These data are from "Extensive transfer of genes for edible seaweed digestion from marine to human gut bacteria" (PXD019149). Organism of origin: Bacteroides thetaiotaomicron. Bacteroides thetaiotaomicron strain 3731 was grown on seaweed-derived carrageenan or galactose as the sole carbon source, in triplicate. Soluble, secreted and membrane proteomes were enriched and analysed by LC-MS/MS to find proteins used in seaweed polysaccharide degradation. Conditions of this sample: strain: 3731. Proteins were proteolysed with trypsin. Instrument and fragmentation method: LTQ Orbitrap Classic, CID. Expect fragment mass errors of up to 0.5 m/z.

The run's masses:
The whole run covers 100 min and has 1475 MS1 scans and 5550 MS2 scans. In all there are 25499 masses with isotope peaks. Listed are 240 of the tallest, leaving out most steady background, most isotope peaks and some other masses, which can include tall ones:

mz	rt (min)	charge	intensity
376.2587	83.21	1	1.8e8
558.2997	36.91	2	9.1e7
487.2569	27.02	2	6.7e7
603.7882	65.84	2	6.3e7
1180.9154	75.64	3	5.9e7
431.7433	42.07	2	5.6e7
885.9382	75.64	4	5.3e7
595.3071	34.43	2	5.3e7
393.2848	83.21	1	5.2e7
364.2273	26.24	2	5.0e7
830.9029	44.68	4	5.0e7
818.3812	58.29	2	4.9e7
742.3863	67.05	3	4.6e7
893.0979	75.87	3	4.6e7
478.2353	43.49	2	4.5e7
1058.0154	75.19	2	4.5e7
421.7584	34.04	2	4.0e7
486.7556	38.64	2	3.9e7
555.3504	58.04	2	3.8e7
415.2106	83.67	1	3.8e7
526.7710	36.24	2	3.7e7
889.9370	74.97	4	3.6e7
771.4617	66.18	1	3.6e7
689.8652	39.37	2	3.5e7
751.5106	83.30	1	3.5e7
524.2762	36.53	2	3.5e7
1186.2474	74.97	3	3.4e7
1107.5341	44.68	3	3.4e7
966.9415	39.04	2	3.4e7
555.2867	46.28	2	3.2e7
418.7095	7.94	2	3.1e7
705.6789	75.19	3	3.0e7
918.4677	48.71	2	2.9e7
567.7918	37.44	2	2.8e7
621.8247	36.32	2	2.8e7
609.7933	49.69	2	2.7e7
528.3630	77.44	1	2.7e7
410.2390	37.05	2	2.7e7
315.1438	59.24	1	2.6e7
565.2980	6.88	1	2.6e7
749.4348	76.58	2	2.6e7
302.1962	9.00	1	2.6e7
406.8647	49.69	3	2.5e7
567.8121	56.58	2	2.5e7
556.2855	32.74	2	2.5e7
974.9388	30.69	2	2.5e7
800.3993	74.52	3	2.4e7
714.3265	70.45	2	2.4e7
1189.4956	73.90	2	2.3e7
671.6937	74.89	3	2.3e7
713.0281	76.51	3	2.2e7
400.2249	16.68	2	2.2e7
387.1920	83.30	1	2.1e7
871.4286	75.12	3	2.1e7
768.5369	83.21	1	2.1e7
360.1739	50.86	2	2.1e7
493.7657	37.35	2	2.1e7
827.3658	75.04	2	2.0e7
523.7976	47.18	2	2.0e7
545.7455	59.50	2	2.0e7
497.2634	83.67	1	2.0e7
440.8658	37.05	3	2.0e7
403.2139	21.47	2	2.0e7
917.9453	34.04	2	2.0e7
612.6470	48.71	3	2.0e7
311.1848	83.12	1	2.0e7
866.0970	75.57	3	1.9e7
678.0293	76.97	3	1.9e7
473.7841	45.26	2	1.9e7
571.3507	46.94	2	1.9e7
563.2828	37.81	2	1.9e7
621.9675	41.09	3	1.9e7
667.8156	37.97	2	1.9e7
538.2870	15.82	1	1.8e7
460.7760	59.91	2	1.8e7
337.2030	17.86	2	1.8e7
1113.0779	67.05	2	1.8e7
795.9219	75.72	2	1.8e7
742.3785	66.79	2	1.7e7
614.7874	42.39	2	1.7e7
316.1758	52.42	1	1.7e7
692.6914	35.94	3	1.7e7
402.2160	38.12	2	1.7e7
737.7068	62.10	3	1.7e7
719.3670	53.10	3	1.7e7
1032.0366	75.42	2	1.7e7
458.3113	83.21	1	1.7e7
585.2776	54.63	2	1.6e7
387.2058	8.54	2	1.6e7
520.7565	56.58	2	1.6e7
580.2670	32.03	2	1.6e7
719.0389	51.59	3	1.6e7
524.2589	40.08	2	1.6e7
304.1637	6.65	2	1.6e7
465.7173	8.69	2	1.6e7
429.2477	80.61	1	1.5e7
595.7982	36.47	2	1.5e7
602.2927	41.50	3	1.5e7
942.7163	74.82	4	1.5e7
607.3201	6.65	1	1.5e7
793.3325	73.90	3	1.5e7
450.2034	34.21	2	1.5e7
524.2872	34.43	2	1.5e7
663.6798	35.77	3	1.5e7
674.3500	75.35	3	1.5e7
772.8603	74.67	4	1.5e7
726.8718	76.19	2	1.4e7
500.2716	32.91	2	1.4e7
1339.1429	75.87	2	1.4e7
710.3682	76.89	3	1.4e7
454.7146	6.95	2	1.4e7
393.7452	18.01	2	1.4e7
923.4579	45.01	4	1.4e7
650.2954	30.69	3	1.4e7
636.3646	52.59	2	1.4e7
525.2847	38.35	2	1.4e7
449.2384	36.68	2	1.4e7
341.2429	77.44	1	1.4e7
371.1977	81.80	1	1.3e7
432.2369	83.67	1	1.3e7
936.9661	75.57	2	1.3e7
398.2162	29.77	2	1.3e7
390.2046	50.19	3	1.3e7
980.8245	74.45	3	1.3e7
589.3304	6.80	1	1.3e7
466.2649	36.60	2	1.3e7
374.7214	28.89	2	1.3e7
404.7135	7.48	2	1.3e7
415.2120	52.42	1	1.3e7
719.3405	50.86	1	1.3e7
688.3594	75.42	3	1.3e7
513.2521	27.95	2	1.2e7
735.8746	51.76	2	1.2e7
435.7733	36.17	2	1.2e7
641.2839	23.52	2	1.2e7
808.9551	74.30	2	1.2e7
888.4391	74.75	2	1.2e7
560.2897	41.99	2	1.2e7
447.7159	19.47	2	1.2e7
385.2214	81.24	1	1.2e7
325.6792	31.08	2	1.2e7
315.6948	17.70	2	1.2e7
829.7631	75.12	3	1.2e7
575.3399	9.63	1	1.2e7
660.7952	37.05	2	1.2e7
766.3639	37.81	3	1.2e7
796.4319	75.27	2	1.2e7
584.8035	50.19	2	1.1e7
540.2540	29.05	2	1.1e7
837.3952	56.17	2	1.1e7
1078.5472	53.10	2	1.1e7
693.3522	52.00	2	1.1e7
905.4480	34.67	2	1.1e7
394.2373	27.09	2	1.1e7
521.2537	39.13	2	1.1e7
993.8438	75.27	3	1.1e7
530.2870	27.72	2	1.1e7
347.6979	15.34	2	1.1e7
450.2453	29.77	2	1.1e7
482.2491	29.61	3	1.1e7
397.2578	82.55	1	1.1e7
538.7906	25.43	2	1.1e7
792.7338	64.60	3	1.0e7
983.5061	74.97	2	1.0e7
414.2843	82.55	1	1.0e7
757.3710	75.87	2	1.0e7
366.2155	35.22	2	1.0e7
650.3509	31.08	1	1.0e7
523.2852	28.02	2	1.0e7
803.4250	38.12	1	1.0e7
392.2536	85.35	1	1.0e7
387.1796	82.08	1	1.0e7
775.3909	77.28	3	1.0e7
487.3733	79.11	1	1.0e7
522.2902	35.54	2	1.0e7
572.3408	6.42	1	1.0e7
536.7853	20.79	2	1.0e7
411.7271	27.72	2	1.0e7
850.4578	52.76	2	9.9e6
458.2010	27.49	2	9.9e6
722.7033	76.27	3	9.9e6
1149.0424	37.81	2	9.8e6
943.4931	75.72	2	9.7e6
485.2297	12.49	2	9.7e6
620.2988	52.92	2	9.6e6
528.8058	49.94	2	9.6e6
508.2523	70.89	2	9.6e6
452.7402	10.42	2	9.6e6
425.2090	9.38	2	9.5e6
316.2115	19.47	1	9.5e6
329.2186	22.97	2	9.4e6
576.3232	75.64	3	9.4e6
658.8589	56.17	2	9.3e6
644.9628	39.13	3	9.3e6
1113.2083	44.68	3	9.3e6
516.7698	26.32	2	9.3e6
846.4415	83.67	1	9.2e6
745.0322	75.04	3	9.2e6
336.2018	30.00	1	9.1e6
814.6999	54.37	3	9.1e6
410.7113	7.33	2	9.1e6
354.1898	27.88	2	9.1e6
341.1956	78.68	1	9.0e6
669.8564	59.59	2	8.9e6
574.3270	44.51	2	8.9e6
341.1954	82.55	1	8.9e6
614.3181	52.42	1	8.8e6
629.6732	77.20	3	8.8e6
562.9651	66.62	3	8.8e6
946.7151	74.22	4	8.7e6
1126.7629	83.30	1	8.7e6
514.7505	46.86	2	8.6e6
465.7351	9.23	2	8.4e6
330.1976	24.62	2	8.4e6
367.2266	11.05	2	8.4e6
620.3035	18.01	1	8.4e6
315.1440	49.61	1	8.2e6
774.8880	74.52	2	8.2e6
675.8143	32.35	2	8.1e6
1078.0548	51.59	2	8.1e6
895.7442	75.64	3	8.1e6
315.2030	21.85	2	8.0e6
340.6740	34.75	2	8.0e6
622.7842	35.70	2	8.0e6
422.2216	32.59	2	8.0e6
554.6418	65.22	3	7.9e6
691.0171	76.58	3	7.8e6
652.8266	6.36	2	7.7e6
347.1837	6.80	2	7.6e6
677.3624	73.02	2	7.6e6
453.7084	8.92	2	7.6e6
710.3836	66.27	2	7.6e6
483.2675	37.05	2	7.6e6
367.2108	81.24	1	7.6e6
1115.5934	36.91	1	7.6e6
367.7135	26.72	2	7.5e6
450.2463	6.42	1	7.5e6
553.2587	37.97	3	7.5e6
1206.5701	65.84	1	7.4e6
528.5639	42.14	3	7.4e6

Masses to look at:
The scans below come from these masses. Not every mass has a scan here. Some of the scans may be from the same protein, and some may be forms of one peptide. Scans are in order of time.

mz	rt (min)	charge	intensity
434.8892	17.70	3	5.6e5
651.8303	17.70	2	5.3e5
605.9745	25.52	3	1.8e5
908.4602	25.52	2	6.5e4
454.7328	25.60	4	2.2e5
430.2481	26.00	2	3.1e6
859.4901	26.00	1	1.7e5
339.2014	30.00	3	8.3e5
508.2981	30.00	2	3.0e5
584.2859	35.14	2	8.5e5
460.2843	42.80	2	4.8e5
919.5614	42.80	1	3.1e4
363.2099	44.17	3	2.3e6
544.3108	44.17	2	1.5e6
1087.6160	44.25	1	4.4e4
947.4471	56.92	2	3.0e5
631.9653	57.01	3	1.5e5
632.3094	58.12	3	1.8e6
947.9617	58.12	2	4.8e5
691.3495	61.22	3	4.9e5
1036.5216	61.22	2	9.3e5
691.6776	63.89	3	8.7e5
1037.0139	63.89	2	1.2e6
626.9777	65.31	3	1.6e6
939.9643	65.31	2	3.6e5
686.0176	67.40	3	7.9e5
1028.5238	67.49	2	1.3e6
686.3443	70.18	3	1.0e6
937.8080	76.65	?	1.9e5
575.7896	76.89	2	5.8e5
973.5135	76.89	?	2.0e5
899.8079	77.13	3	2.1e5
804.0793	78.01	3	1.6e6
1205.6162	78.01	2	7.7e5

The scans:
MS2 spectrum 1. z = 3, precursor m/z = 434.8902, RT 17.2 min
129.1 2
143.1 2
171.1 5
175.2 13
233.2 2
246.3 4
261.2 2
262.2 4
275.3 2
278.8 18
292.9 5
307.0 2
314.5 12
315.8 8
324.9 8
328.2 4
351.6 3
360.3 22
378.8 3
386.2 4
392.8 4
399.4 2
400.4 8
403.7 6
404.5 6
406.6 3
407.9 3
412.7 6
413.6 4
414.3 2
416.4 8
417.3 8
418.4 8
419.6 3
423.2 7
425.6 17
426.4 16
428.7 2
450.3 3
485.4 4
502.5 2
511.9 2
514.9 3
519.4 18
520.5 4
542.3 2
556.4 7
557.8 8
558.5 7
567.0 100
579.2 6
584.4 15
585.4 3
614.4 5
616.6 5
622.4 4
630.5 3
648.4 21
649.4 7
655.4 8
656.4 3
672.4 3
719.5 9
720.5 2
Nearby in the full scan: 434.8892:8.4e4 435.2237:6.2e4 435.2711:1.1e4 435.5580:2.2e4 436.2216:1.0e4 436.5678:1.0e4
What each peak is: y10^2 (567.0); y6^2 (360.3); y5 (648.4); y4 (519.4); b6 (584.4); y6 (719.5); b7 (655.4); y5+i (649.4); b2 (171.1); y4+i (520.5); b6+i (585.4); b7+i (656.4); b10^2 (514.9); b9^2 (450.3); b4 (414.3); y6+i (720.5); y2 (275.3)
Call: AVKDGLAEDEQK, probability 0.99
From: Ribosome-recycling factor (frr, Q8A5J0)

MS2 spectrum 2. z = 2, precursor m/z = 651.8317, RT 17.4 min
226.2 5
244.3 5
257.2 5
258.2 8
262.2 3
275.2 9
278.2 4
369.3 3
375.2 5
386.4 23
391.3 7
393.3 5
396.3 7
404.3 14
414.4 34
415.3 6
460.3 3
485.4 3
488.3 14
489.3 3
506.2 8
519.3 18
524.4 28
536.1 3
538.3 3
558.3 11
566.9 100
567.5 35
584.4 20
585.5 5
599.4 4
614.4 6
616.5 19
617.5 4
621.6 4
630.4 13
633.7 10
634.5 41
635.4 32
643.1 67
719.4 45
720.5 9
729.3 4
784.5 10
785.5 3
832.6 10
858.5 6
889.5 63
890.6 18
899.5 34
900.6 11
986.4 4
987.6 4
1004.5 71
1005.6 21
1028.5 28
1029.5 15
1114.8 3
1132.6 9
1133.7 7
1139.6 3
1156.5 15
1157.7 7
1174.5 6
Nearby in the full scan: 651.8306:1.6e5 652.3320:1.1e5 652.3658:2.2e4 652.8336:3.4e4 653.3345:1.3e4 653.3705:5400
Same neutral mass as scan 1, at another charge and at about the same time. Shared peaks include that scan's b4, b6, y2, y4, y6 and y10^2.
What each peak is: y10^2 (566.9); y9 (1004.5); prec-18^2 (643.1); y8 (889.5); y6 (719.4); b4 (414.4); b9 (899.5); b10 (1028.5); a4 (386.4); y9+i (1005.6); b6 (584.4); y11^2 (616.5); y4 (519.3); y8+i (890.6); b11 (1156.5); b10+i (1029.5); y3 (404.3); y5-18 (630.4); b9+i (900.6); b8 (784.5); y7 (832.6); y10 (1132.6); y6+i (720.5); y2 (275.2); y2-17 (258.2); b4-18 (396.3); y10+i (1133.7); b11+i (1157.7); b4+i (415.3); b6+i (585.5); y2-18 (257.2); y9-17 (987.6); b11-17 (1139.6); b8+i (785.5); y10-18 (1114.8)
Call: AVKDGLAEDEQK, probability 0.99
From: Ribosome-recycling factor (frr, Q8A5J0)

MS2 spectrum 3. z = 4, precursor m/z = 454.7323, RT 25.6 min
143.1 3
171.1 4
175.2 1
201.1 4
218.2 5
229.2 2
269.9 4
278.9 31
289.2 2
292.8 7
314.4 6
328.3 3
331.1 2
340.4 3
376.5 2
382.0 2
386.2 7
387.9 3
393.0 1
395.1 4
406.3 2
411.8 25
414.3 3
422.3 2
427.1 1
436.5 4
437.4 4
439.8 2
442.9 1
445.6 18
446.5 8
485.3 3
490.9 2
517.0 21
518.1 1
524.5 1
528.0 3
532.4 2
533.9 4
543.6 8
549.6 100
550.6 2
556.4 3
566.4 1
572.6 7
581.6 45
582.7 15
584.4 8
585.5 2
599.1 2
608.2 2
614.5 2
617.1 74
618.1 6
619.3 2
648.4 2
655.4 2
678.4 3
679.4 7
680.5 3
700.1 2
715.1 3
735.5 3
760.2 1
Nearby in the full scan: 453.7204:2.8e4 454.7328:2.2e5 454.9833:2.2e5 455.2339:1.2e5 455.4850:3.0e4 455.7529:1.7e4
Relative to scan 1, this peptide measures about 513.25 Da heavier. The peaks in common include scan 1's b2, b4 and b6. Shifted by that mass, divided by the ion's charge: scan 1's y6^2 to 617.1 (y11^2 here).
What each peak is: y15^3 (549.6); y11^2 (617.1); y10^2 (581.6); y11^3 (411.8); y9^2 (517.0); y15-18^3 or y15-17^3 (543.6); b6 (584.4); y2 (218.2); b2 (171.1); a2 (143.1); b4 (414.3); b14^2 (735.5); b6+i (585.5)
Call: AVKDGLAEDEQKNAEAK, probability 0.99
From: Ribosome-recycling factor (frr, Q8A5J0)

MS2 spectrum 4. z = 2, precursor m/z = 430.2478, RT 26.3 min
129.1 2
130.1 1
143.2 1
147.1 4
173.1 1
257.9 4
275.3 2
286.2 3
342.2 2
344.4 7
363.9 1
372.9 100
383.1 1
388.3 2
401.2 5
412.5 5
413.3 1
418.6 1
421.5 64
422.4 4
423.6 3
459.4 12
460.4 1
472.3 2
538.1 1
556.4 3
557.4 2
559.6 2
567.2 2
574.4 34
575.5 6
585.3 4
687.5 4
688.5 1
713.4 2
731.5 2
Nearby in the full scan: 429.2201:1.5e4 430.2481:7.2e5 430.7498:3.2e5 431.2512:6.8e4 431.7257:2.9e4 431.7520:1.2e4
What each peak is: y7^2 (372.9); prec-18^2 (421.5); y5 (574.4); y4 (459.4); y6^2 (344.4); y5+i (575.5); b4 (401.2); b6 (585.3); y6 (687.5); y1 (147.1); y5-18 (556.4); b3 (286.2); y2 (275.3); y3 (388.3); b5 (472.3); y1-18 (129.1); b7 (713.4); y4+i (460.4); y6+i (688.5); b2 (173.1)
Call: DGIDALKK, probability 0.99
From: Ribosome-recycling factor (frr, Q8A5J0)

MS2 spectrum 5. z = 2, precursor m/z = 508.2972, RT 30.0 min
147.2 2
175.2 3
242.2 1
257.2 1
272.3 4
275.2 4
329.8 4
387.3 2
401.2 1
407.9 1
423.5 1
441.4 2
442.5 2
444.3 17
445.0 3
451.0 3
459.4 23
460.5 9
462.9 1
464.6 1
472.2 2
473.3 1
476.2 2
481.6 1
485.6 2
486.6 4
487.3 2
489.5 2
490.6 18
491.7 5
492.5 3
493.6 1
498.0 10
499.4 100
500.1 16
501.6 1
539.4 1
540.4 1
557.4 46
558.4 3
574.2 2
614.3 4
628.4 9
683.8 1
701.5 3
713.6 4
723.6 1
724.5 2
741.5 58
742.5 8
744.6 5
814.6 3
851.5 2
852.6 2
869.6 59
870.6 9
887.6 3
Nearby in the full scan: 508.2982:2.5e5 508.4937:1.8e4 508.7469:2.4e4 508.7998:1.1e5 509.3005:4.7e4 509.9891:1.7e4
Compared with scan 4, this peptide measures about 156.10 Da heavier. Shared peaks include scan 4's y2 and y4. Moved by the same mass: that scan's b4 to 557.4 (b5 here), b5 to 628.4 (b6 here), b6 to 741.5 (b7 here), b7 to 869.6 (b8 here).
What each peak is: prec-18^2 (499.4); b8 (869.6); b7 (741.5); b5 (557.4); y4 (459.4); b8+i (870.6); b6 (628.4); y4+i (460.5); b7+i (742.5); y7 (744.6); b2 (272.3); y2 (275.2); b5+i (558.4); b7-17 (724.5)
Call: RDGIDALKK, probability 0.98
From: Ribosome-recycling factor (frr, Q8A5J0)

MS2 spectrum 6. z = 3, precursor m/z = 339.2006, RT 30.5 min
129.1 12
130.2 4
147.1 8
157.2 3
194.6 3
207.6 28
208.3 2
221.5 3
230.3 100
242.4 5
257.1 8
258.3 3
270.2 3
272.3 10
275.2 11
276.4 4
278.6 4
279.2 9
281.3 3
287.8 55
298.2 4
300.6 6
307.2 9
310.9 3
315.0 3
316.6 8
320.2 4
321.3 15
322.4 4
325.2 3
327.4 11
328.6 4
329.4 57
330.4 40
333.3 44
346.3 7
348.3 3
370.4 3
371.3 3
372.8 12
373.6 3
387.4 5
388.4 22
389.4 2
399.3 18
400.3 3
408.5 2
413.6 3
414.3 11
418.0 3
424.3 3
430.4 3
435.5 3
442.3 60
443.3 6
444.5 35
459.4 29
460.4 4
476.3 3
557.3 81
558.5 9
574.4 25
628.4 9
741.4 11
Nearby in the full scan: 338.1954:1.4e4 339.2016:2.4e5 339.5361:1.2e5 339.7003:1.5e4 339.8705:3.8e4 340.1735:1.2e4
The same neutral mass as scan 5, in a different charge state. Recurring here: that scan's b2, b5, b6, b7, y2 and y4.
What each peak is: y4^2 (230.3); b5 (557.3); b4 (442.3); y5^2 (287.8); prec-18^3 (333.3); y4 (459.4); y5 (574.4); y3 (388.4); a1 or y1-18 (129.1); y7^2 (372.8); y2 (275.2); b7 (741.4); b2 (272.3); b5+i (558.5); b6 (628.4); y1 (147.1); b4+i (443.3); y4+i (460.4); y8^2 (430.4); y3-18 (370.4); b8^2 (435.5); b4-18 (424.3); y3+i (389.4)
Call: RDGIDALKK, probability 0.99
From: Ribosome-recycling factor (frr, Q8A5J0)

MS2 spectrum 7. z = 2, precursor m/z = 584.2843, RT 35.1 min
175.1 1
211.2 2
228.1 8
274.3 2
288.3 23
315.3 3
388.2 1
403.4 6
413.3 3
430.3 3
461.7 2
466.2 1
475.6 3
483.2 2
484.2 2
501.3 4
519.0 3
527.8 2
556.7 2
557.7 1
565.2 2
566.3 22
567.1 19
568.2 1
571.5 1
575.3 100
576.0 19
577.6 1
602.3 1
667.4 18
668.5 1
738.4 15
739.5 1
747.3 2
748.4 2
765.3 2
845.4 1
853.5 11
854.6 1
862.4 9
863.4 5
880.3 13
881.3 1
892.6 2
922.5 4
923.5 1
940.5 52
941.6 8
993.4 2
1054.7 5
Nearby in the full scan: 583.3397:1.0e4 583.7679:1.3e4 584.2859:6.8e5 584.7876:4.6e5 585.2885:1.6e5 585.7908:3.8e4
What each peak is: prec-18^2 (575.3); y8 (940.5); y2 (288.3); y4 (566.3); y5 (667.4); y6 (738.4); b8 (880.3); y7 (853.5); b8-18 (862.4); b2 (228.1); y8+i (941.6); y3 (403.4); y9 (1054.7); b5 (501.3); y8-18 (922.5); b4 (430.3); b3 (315.3); y9-18^2 (519.0); b4-17 (413.3); b5-18 (483.2); b9 (993.4); y9^2 (527.8); y5+i (668.5); b8+i (881.3); y7+i (854.6); y6+i (739.5)
Call: INSDATYDLR, probability 0.99
From: Copper resistance protein NlpE (DW011_25635, A0A0P0F3A9)

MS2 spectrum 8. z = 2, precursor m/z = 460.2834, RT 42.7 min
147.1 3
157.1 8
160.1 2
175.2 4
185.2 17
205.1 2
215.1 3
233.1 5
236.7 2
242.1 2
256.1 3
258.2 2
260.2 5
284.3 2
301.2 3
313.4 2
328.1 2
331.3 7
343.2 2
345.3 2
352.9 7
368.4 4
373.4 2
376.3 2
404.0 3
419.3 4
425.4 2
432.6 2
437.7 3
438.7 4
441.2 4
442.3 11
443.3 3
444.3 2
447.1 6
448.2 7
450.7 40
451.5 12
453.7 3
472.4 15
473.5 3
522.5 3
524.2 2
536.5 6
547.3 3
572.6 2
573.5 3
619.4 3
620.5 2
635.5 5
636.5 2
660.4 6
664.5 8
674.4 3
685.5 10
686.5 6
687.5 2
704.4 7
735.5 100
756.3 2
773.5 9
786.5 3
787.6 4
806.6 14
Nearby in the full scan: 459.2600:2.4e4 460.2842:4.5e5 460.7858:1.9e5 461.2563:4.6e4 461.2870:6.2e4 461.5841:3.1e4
What each peak is: y6 (735.5); b2 (185.2); y7 (806.6); b7 (773.5); y5 (664.5); a2 (157.1); b6 (660.4); y4 (536.5); y2 (260.2); y1 (147.1); b5 (547.3); b3 (256.1); y3 (373.4)
Call: LAAQYILK, probability 0.99
From: Copper resistance protein NlpE (DW011_25635, A0A0P0F3A9)

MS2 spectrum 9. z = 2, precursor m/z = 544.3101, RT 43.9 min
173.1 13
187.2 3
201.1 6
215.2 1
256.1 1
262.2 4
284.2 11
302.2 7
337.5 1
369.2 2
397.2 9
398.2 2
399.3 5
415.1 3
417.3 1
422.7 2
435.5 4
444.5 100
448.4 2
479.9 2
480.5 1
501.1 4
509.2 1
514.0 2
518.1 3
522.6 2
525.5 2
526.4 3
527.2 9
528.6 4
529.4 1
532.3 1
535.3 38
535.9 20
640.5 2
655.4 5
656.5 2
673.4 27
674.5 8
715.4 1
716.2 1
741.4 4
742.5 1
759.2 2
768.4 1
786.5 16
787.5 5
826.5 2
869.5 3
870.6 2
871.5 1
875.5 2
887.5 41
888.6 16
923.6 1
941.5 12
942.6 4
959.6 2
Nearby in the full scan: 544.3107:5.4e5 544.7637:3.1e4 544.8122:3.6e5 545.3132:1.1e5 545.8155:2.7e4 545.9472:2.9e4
What each peak is: y7^2 (444.5); y7 (887.5); prec-18^2 (535.3); y5 (673.4); y6 (786.5); y7+i (888.6); a2 (173.1); b8 (941.5); b3-18 (284.2); y4-18 (527.2); b4-18 (397.2); y5+i (674.5); b3 (302.2); b2 (201.1); y5-18 (655.4); y6+i (787.5); b8+i (942.6); y2 (262.2); y8^2 (501.1); y7-18 (869.5); b5-17 (526.4); b4-18+i (398.2); y5-18+i (656.5)
Call: SITIKPWDK, probability 0.99
From: Ribosome-recycling factor (frr, Q8A5J0)

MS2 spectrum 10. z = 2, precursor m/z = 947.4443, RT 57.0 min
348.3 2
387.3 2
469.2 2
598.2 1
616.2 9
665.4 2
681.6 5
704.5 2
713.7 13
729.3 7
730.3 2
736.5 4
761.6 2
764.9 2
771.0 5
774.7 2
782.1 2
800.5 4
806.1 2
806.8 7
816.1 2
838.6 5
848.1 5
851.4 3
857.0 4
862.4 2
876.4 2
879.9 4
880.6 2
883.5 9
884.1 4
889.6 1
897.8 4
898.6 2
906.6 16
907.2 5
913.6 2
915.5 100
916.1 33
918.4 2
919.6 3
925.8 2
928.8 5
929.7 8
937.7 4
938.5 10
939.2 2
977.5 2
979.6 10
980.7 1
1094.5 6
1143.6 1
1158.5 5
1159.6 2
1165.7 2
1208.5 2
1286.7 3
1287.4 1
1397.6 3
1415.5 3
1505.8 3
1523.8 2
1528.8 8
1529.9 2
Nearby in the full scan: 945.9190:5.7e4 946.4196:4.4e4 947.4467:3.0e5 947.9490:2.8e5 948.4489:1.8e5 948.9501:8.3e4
What each peak is: b8 (915.5); y12^2 (713.7); prec-18^2 (938.5); y8 (979.6); b5 (616.2); b13 (1528.8); b6 (729.3); y9 (1094.5); b10 (1158.5); y13^2 (771.0); y6 (736.5); b7 (800.5); y7 (851.4); b12-18 (1397.6); b12 (1415.5); b11 (1286.7); y10 (1165.7); b13+i (1529.9); b10+i (1159.6); b6+i (730.3); y8+i (980.7)
Call: (-17.03)-QIEDM(+15.99)LADKDKEIM(+15.99)TV, probability 0.99
From: Ribosome-recycling factor (frr, Q8A5J0)

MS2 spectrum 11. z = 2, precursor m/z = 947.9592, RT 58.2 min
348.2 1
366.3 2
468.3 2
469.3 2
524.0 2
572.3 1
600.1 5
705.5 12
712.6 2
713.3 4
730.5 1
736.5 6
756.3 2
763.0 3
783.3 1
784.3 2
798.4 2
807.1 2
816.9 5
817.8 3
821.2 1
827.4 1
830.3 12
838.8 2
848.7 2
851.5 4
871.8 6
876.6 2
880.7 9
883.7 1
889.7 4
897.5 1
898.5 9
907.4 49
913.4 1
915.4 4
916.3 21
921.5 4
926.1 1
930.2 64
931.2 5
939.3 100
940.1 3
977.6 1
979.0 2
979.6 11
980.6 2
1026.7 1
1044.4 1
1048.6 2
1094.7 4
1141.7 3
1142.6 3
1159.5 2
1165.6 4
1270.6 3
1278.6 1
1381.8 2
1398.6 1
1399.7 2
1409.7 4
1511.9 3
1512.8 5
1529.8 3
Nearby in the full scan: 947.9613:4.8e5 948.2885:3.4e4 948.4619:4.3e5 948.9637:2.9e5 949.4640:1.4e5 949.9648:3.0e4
Against scan 10, the neutral mass is about 1.03 Da heavier. The peaks in common include scan 10's y6, y7, y8, y9 and y10.
What each peak is: prec-18^2 (939.3); b8 (916.3); b14-18^2 or b14-17^2 (830.3); y12^2 (705.5); y8 (979.6); b15-18^2 (880.7); b8-18 (898.5); y6 (736.5); b13-17 (1512.8); b5-17 (600.1); y9 (1094.7); y12 (1409.7); b6-17 (713.3); y7 (851.5); y10 (1165.6); b13-18 (1511.9); y13^2 (763.0); b11-17 (1270.6); b10-17 (1142.6); b10-18 (1141.7); b13 (1529.8); b7-17 (784.3); b4-17 (469.3); b4-18 (468.3); b12-17 (1399.7); y8+i (980.6)
Call: QIEDMLADKDKEIM(+15.99)TV, probability 0.99
From: Ribosome-recycling factor (frr, Q8A5J0)

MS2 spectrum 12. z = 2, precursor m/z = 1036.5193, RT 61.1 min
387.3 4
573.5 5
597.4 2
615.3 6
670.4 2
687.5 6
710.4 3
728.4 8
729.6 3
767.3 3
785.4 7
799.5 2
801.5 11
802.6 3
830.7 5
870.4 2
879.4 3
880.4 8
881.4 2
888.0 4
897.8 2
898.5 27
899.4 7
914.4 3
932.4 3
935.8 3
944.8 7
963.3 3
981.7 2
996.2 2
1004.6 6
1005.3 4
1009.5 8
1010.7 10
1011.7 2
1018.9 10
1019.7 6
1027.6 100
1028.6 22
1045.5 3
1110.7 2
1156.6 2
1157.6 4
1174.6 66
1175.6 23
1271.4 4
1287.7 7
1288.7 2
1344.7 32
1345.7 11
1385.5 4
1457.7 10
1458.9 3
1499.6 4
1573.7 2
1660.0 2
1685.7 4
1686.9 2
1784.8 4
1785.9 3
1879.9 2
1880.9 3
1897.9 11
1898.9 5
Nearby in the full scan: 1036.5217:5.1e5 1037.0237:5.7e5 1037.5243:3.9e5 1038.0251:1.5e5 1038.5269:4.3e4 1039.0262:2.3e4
What each peak is: y10 (1174.6); y12 (1344.7); b9 (898.5); y10+i (1175.6); b18 (1897.9); y12+i (1345.7); y7 (801.5); y9-17 (1010.7); y13 (1457.7); b9-18 (880.4); b7 (728.4); y9-18 (1009.5); b9+i (899.4); b8 (785.4); y11 (1287.7); b6 (615.3); y6 (687.5); b18+i (1898.9); y15^2 (830.7); y5 (573.5); b16 (1685.7); b17 (1784.8); y10-17 (1157.6); y3 (387.3); b13 (1385.5); y16^2 (888.0); b14 (1499.6); y13+i (1458.9); b10 (1045.5); b17+i (1785.9); b18-17 (1880.9); b8-18 (767.3); y7+i (802.6); b7-18 (710.4); y11+i (1288.7); b6-18 (597.4); b18-18 (1879.9); b16+i (1686.9); y6-17 (670.4); b9-18+i (881.4); y10-18 (1156.6); y9-17+i (1011.7)
Call: AIIDSDLGIM(+15.99)PENNGEVIR, probability 0.99
From: Ribosome-recycling factor (frr, Q8A5J0)

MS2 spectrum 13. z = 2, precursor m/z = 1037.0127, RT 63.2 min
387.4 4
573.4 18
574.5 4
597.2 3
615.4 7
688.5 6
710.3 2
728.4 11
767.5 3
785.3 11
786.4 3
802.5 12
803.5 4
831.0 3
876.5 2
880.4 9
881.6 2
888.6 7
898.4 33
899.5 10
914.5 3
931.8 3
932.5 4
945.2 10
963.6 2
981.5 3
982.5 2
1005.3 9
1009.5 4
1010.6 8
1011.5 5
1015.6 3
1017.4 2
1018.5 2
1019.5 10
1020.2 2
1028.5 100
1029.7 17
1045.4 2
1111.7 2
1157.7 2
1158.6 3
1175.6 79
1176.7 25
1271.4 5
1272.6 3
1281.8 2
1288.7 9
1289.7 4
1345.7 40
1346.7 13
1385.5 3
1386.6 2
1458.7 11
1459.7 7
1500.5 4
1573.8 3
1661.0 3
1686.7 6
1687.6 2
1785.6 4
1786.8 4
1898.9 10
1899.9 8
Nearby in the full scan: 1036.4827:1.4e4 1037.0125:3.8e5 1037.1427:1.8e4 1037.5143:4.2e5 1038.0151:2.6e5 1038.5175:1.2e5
Compared with scan 12, this peptide measures about 0.99 Da heavier. The peaks in common include that scan's b6, b7, b9, y3, y5 and y15^2.
What each peak is: y9 (1028.5); y10 (1175.6); y12 (1345.7); b9 (898.4); y10+i (1176.7); y5 (573.4); y9+i (1029.7); y12+i (1346.7); y7 (802.5); y13 (1458.7); b8 or y7-17 (785.3); b7 (728.4); b18 (1898.9); y17^2 (945.2); b9+i (899.5); y11 (1288.7); y9-18 (1010.6); b18+i (1899.9); y13+i (1459.7); b6 (615.4); y16^2 (888.6); y6 (688.5); b16 (1686.7); y3 (387.4); y7+i (803.5); y11+i (1289.7); y5+i (574.5); y15^2 (831.0); y15 (1661.0); y8-17 (914.5); b6-18 (597.2); y10-17 (1158.6); b8-18 (767.5); y14 (1573.8); b16+i (1687.6); b7-18 (710.3); y10-18 (1157.7)
Call: AIIDSDLGIM(+15.99)PENN(+0.98)GEVIR, probability 0.95
From: Ribosome-recycling factor (frr, Q8A5J0)

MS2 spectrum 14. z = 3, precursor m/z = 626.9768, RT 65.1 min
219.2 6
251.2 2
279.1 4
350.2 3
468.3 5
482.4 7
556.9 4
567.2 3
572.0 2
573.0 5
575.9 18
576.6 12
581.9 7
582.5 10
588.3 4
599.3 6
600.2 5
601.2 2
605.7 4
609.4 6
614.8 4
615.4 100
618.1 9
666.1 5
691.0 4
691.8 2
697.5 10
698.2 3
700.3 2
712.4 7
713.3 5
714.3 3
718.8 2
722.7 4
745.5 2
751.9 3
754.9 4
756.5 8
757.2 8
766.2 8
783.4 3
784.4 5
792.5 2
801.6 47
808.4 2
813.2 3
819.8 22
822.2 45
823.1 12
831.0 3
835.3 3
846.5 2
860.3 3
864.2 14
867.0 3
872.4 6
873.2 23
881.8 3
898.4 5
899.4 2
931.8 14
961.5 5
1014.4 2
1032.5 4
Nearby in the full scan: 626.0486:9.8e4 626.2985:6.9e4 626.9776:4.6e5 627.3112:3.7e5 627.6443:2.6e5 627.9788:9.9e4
Against scan 11, this peptide measures about 16.00 Da lighter. Shifted by that mass, divided by the ion's charge: that scan's y7 to 835.3, y12^2 to 697.5, y13^2 to 754.9.
What each peak is: b7 (801.6); b14-18^2 (822.2); y14^2 (819.8); y12^2 (697.5); b13-17^2 (757.2); y8^2 (482.4); b6-18 (712.4); y2 (219.2); b7-17 (784.4); y13^2 (754.9); y7 (835.3); b14^2 (831.0); y3 (350.2)
Call: QIEDMLADKDKEIMTV, probability 0.99
From: Ribosome-recycling factor (frr, Q8A5J0)

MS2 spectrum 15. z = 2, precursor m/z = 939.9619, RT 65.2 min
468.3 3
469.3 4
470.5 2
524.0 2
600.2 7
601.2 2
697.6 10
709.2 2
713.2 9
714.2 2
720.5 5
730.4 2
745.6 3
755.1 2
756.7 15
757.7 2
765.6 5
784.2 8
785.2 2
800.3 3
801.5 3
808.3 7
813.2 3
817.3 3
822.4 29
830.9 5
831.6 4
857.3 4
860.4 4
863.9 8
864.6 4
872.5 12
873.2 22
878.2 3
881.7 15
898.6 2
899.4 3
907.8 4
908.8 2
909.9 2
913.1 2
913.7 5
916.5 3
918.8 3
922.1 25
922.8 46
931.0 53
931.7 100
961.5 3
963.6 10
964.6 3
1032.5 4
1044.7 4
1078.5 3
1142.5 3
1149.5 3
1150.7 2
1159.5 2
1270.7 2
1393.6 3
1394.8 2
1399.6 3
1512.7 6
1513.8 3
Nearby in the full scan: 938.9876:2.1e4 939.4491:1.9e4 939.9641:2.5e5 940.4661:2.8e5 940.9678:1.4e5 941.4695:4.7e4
Relative to scan 11, the neutral mass is about 15.99 Da lighter. Recurring here: scan 11's b8. Moved by the same mass: scan 11's y6 to 720.5, y8 to 963.6, y9 to 1078.5, y10 to 1149.5, y12 to 1393.6.
What each peak is: prec-18^2 (931.0); b15^2 (881.7); b15-18^2 (872.5); y8 (963.6); y12^2 (697.6); b6-17 (713.2); b7-17 (784.2); b5-17 (600.2); b13-17 (1512.7); y6 (720.5); b4-17 (469.3); b9 (1044.7); b10-17 (1142.5); y10 (1149.5); y8+i (964.6); b8 (916.5); y9 (1078.5); y12 (1393.6); b8-17 (899.4); b4-18 (468.3); b12-17 (1399.6); b13-17+i (1513.8); b11-17 (1270.7); b5-17+i (601.2); b10 (1159.5); y12+i (1394.8); b6-17+i (714.2); b7-17+i (785.2); b6 (730.4)
Call: QIEDMLADKDKEIMTV, probability 0.99
From: Ribosome-recycling factor (frr, Q8A5J0)

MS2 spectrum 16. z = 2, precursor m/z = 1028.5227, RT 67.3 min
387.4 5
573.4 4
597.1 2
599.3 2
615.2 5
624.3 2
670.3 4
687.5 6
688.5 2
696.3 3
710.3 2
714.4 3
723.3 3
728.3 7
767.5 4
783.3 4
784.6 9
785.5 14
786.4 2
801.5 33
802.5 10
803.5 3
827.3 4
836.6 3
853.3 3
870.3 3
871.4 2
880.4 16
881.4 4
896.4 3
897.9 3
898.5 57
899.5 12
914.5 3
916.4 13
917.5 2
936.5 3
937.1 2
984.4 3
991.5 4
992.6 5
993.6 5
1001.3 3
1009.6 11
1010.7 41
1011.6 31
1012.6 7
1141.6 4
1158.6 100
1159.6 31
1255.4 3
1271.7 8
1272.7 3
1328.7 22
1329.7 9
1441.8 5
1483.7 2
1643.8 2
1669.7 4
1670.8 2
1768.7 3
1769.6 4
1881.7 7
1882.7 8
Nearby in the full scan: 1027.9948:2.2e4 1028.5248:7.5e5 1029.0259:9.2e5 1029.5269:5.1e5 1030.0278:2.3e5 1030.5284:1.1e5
Relative to scan 12, this peptide measures about 15.99 Da lighter. The peaks in common include scan 12's b6, b7, b8, b9, y3, y5, y6 and y7. Moved by the same mass: that scan's b14 to 1483.7, b16 to 1669.7, b17 to 1768.7, y10 to 1158.6, y11 to 1271.7.
What each peak is: y10 (1158.6); b9 (898.5); y7 (801.5); y10+i (1159.6); y12 (1328.7); b9-18 or y16^2 (880.4); b8 (785.5); b9+i (899.5); y9-18 (1009.6); y7+i (802.5); y12+i (1329.7); y7-17 (784.6); y11 (1271.7); b7 (728.3); y6 (687.5); y13 (1441.8); b6 (615.2); y3 (387.4); y5 (573.4); y6-17 (670.3); b8-18 (767.5); b16 (1669.7); y10-17 (1141.6); y17^2 (936.5); b17 (1768.7); y11+i (1272.7); b14 (1483.7); b8+i (786.4); b7-18 (710.3); y15 (1643.8); b16+i (1670.8); y6+i (688.5)
Call: AIIDSDLGIMPENNGEVIR, probability 0.99
From: Ribosome-recycling factor (frr, Q8A5J0)

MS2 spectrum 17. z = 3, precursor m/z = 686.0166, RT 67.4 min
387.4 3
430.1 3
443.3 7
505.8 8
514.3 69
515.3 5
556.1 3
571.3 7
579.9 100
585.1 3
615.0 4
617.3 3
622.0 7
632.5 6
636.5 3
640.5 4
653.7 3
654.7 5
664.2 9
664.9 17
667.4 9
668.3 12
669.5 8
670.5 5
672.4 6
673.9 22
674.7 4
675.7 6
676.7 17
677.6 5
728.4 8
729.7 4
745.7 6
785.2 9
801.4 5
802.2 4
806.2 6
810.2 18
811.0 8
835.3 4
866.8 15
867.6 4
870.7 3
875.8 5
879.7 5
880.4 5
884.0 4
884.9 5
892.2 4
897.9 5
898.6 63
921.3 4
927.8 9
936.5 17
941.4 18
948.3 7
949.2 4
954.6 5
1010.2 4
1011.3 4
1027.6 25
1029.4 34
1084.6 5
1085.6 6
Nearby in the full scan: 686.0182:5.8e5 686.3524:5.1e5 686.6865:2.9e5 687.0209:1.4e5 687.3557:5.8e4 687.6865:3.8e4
The same neutral mass as scan 16, at another charge and at about the same time. Shared peaks include scan 16's b7, b8, b9, y3, y7 and y17^2.
What each peak is: y10^2 (579.9); y9^2 (514.3); b9 (898.6); b10 (1029.4); y9 (1027.6); b18^2 (941.4); y12^2 (664.9); y17^2 (936.5); b8 (785.2); b7 (728.4); y7 (801.4); y3 (387.4); y11^2 (636.5)
Call: AIIDSDLGIMPENNGEVIR, probability 0.99
From: Ribosome-recycling factor (frr, Q8A5J0)

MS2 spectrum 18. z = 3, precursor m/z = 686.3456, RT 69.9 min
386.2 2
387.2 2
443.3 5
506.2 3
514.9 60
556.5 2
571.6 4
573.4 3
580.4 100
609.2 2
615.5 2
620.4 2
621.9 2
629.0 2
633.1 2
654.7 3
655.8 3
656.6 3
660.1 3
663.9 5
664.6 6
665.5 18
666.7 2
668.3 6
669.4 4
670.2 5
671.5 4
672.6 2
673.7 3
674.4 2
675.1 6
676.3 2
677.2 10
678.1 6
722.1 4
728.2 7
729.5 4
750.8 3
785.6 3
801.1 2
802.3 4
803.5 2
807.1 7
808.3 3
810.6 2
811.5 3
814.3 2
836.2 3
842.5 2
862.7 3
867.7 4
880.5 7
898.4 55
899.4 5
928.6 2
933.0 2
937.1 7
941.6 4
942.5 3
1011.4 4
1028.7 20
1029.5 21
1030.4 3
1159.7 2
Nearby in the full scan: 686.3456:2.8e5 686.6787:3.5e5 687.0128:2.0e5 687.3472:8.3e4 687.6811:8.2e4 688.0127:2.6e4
Against scan 16, this peptide measures about 0.98 Da heavier. The peaks in common include scan 16's b7, b9, y3 and y5.
What each peak is: y10^2 (580.4); y9^2 (514.9); b9 (898.4); b10 (1029.5); y9 (1028.7); y12^2 (665.5); b7 (728.2); y17^2 (937.1); b9+i (899.4); y7 (802.3); b10+i (1030.4); y5 (573.4); y3 (387.2)
Call: AIIDSDLGIMPENN(+0.98)GEVIR, probability 0.70 / AIIDSDLGIMPEN(+0.98)NGEVIR, probability 0.30
From: Ribosome-recycling factor (frr, Q8A5J0)

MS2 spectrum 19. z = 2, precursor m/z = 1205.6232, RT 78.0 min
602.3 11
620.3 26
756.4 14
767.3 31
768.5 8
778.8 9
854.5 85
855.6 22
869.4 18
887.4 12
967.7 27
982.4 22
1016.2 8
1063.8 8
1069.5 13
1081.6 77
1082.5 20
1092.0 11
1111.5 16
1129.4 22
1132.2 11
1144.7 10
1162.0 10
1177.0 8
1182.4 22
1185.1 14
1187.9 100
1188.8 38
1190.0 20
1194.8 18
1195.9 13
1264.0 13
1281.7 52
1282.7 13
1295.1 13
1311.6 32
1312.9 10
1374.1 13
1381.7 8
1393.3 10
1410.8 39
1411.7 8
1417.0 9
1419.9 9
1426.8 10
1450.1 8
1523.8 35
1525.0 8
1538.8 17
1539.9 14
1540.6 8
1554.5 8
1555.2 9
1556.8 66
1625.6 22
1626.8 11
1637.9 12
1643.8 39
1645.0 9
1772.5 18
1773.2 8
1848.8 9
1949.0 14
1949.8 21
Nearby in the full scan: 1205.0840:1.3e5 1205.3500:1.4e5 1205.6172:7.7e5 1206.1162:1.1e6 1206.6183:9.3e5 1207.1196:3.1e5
What each peak is: y8 (854.5); y10 (1081.6); b14 (1556.8); y12 (1281.7); b15 (1643.8); y13 (1410.8); y14 (1523.8); y7 (767.3); y6 (620.3); y8+i (855.6); b9-18 (982.4); y10+i (1082.5); b8-18 (869.4); b14-18 (1538.8); b7-18 (756.4); b18 (1949.0); b14-18+i (1539.9); y12+i (1282.7); b8 (887.4); y6-18 (602.3); b15+i (1645.0); y13+i (1411.7); y7+i (768.5)
Call: SLTELDDLLESLNLSFGTDISK, probability 0.90
From: DNA-directed RNA polymerase subunit alpha (rpoA, Q8A4A2)

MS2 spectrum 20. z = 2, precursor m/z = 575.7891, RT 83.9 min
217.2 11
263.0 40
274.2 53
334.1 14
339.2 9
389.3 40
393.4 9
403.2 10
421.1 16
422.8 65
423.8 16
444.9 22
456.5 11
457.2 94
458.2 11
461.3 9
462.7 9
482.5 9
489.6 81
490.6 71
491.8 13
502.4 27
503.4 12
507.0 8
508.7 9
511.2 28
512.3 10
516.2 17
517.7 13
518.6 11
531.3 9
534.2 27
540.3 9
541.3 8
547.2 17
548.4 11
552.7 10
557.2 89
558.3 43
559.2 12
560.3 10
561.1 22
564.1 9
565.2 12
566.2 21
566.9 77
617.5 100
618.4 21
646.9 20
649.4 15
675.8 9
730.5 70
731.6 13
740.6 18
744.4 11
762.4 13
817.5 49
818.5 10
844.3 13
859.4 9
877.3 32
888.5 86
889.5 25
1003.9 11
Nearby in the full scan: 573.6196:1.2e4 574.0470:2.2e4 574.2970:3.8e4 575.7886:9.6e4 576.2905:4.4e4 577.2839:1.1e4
What each peak is: y5 (617.5); y8 (888.5); prec-18^2 (566.9); y6 (730.5); y2 (274.2); y7 (817.5); b2 (263.0); y3 (389.3); b8 (877.3); b5 (534.2); y4 (502.4); y8+i (889.5); y8^2 (444.9); y5+i (618.4); b5-18 (516.2); b4 (421.1); b6 (649.4); b3 (334.1); b7 (762.4); y6+i (731.6); y4+i (503.4); b7-18 (744.4); y7+i (818.5); b4-18 (403.2); b8-18 (859.4)
Call: FDASLDIDVR, probability 0.99
From: Large ribosomal subunit protein uL1 (rplA, Q8A466)

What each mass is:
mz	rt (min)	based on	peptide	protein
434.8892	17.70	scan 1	AVKDGLAEDEQK	frr
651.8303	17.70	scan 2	AVKDGLAEDEQK	frr
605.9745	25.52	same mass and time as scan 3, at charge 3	AVKDGLAEDEQKNAEAK	frr
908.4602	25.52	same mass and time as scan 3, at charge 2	AVKDGLAEDEQKNAEAK	frr
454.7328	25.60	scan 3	AVKDGLAEDEQKNAEAK	frr
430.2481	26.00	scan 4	DGIDALKK	frr
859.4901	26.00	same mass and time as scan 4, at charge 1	DGIDALKK	frr
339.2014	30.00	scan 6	RDGIDALKK	frr
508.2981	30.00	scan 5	RDGIDALKK	frr
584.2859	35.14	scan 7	INSDATYDLR	Copper resistance protein NlpE (A0A0P0F3A9)
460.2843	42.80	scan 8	LAAQYILK	Copper resistance protein NlpE (A0A0P0F3A9)
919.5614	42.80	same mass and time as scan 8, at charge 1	LAAQYILK	Copper resistance protein NlpE (A0A0P0F3A9)
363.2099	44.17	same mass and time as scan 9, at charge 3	SITIKPWDK	frr
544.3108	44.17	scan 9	SITIKPWDK	frr
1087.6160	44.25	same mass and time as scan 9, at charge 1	SITIKPWDK	frr
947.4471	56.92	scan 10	(-17.03)-QIEDM(+15.99)LADKDKEIM(+15.99)TV	frr
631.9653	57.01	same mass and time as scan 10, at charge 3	(-17.03)-QIEDM(+15.99)LADKDKEIM(+15.99)TV	frr
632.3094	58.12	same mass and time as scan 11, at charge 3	QIEDMLADKDKEIM(+15.99)TV	frr
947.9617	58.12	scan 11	QIEDMLADKDKEIM(+15.99)TV	frr
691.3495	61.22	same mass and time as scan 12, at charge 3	AIIDSDLGIM(+15.99)PENNGEVIR	frr
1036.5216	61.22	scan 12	AIIDSDLGIM(+15.99)PENNGEVIR	frr
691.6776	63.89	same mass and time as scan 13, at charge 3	AIIDSDLGIM(+15.99)PENN(+0.98)GEVIR	frr
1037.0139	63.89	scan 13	AIIDSDLGIM(+15.99)PENN(+0.98)GEVIR	frr
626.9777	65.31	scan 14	QIEDMLADKDKEIMTV	frr
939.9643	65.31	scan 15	QIEDMLADKDKEIMTV	frr
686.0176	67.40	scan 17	AIIDSDLGIMPENNGEVIR	frr
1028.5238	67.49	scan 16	AIIDSDLGIMPENNGEVIR	frr
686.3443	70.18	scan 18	AIIDSDLGIMPENN(+0.98)GEVIR (site uncertain)	frr
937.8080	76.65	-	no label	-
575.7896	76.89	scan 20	FDASLDIDVR	rplA
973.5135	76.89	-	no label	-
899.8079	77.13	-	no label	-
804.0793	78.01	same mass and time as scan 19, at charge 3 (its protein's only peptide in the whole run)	SLTELDDLLESLNLSFGTDISK	rpoA (rests on one peptide)
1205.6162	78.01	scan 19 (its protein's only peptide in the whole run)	SLTELDDLLESLNLSFGTDISK	rpoA (rests on one peptide)

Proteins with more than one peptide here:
- Scans 1, 2, 3, 4, 5, 6, 9, 10, 11, 12, 13, 14, 15, 16, 17 and 18: 7 peptides of Ribosome-recycling factor (frr, Q8A5J0). These scans cover residues 66-74, 83-101, 135-160 and 171-186 of its 186 residues.
- Scans 7 and 8: 2 peptides of Copper resistance protein NlpE (DW011_25635, A0A0P0F3A9). These scans cover residues 67-76 and 136-143 of its 145 residues.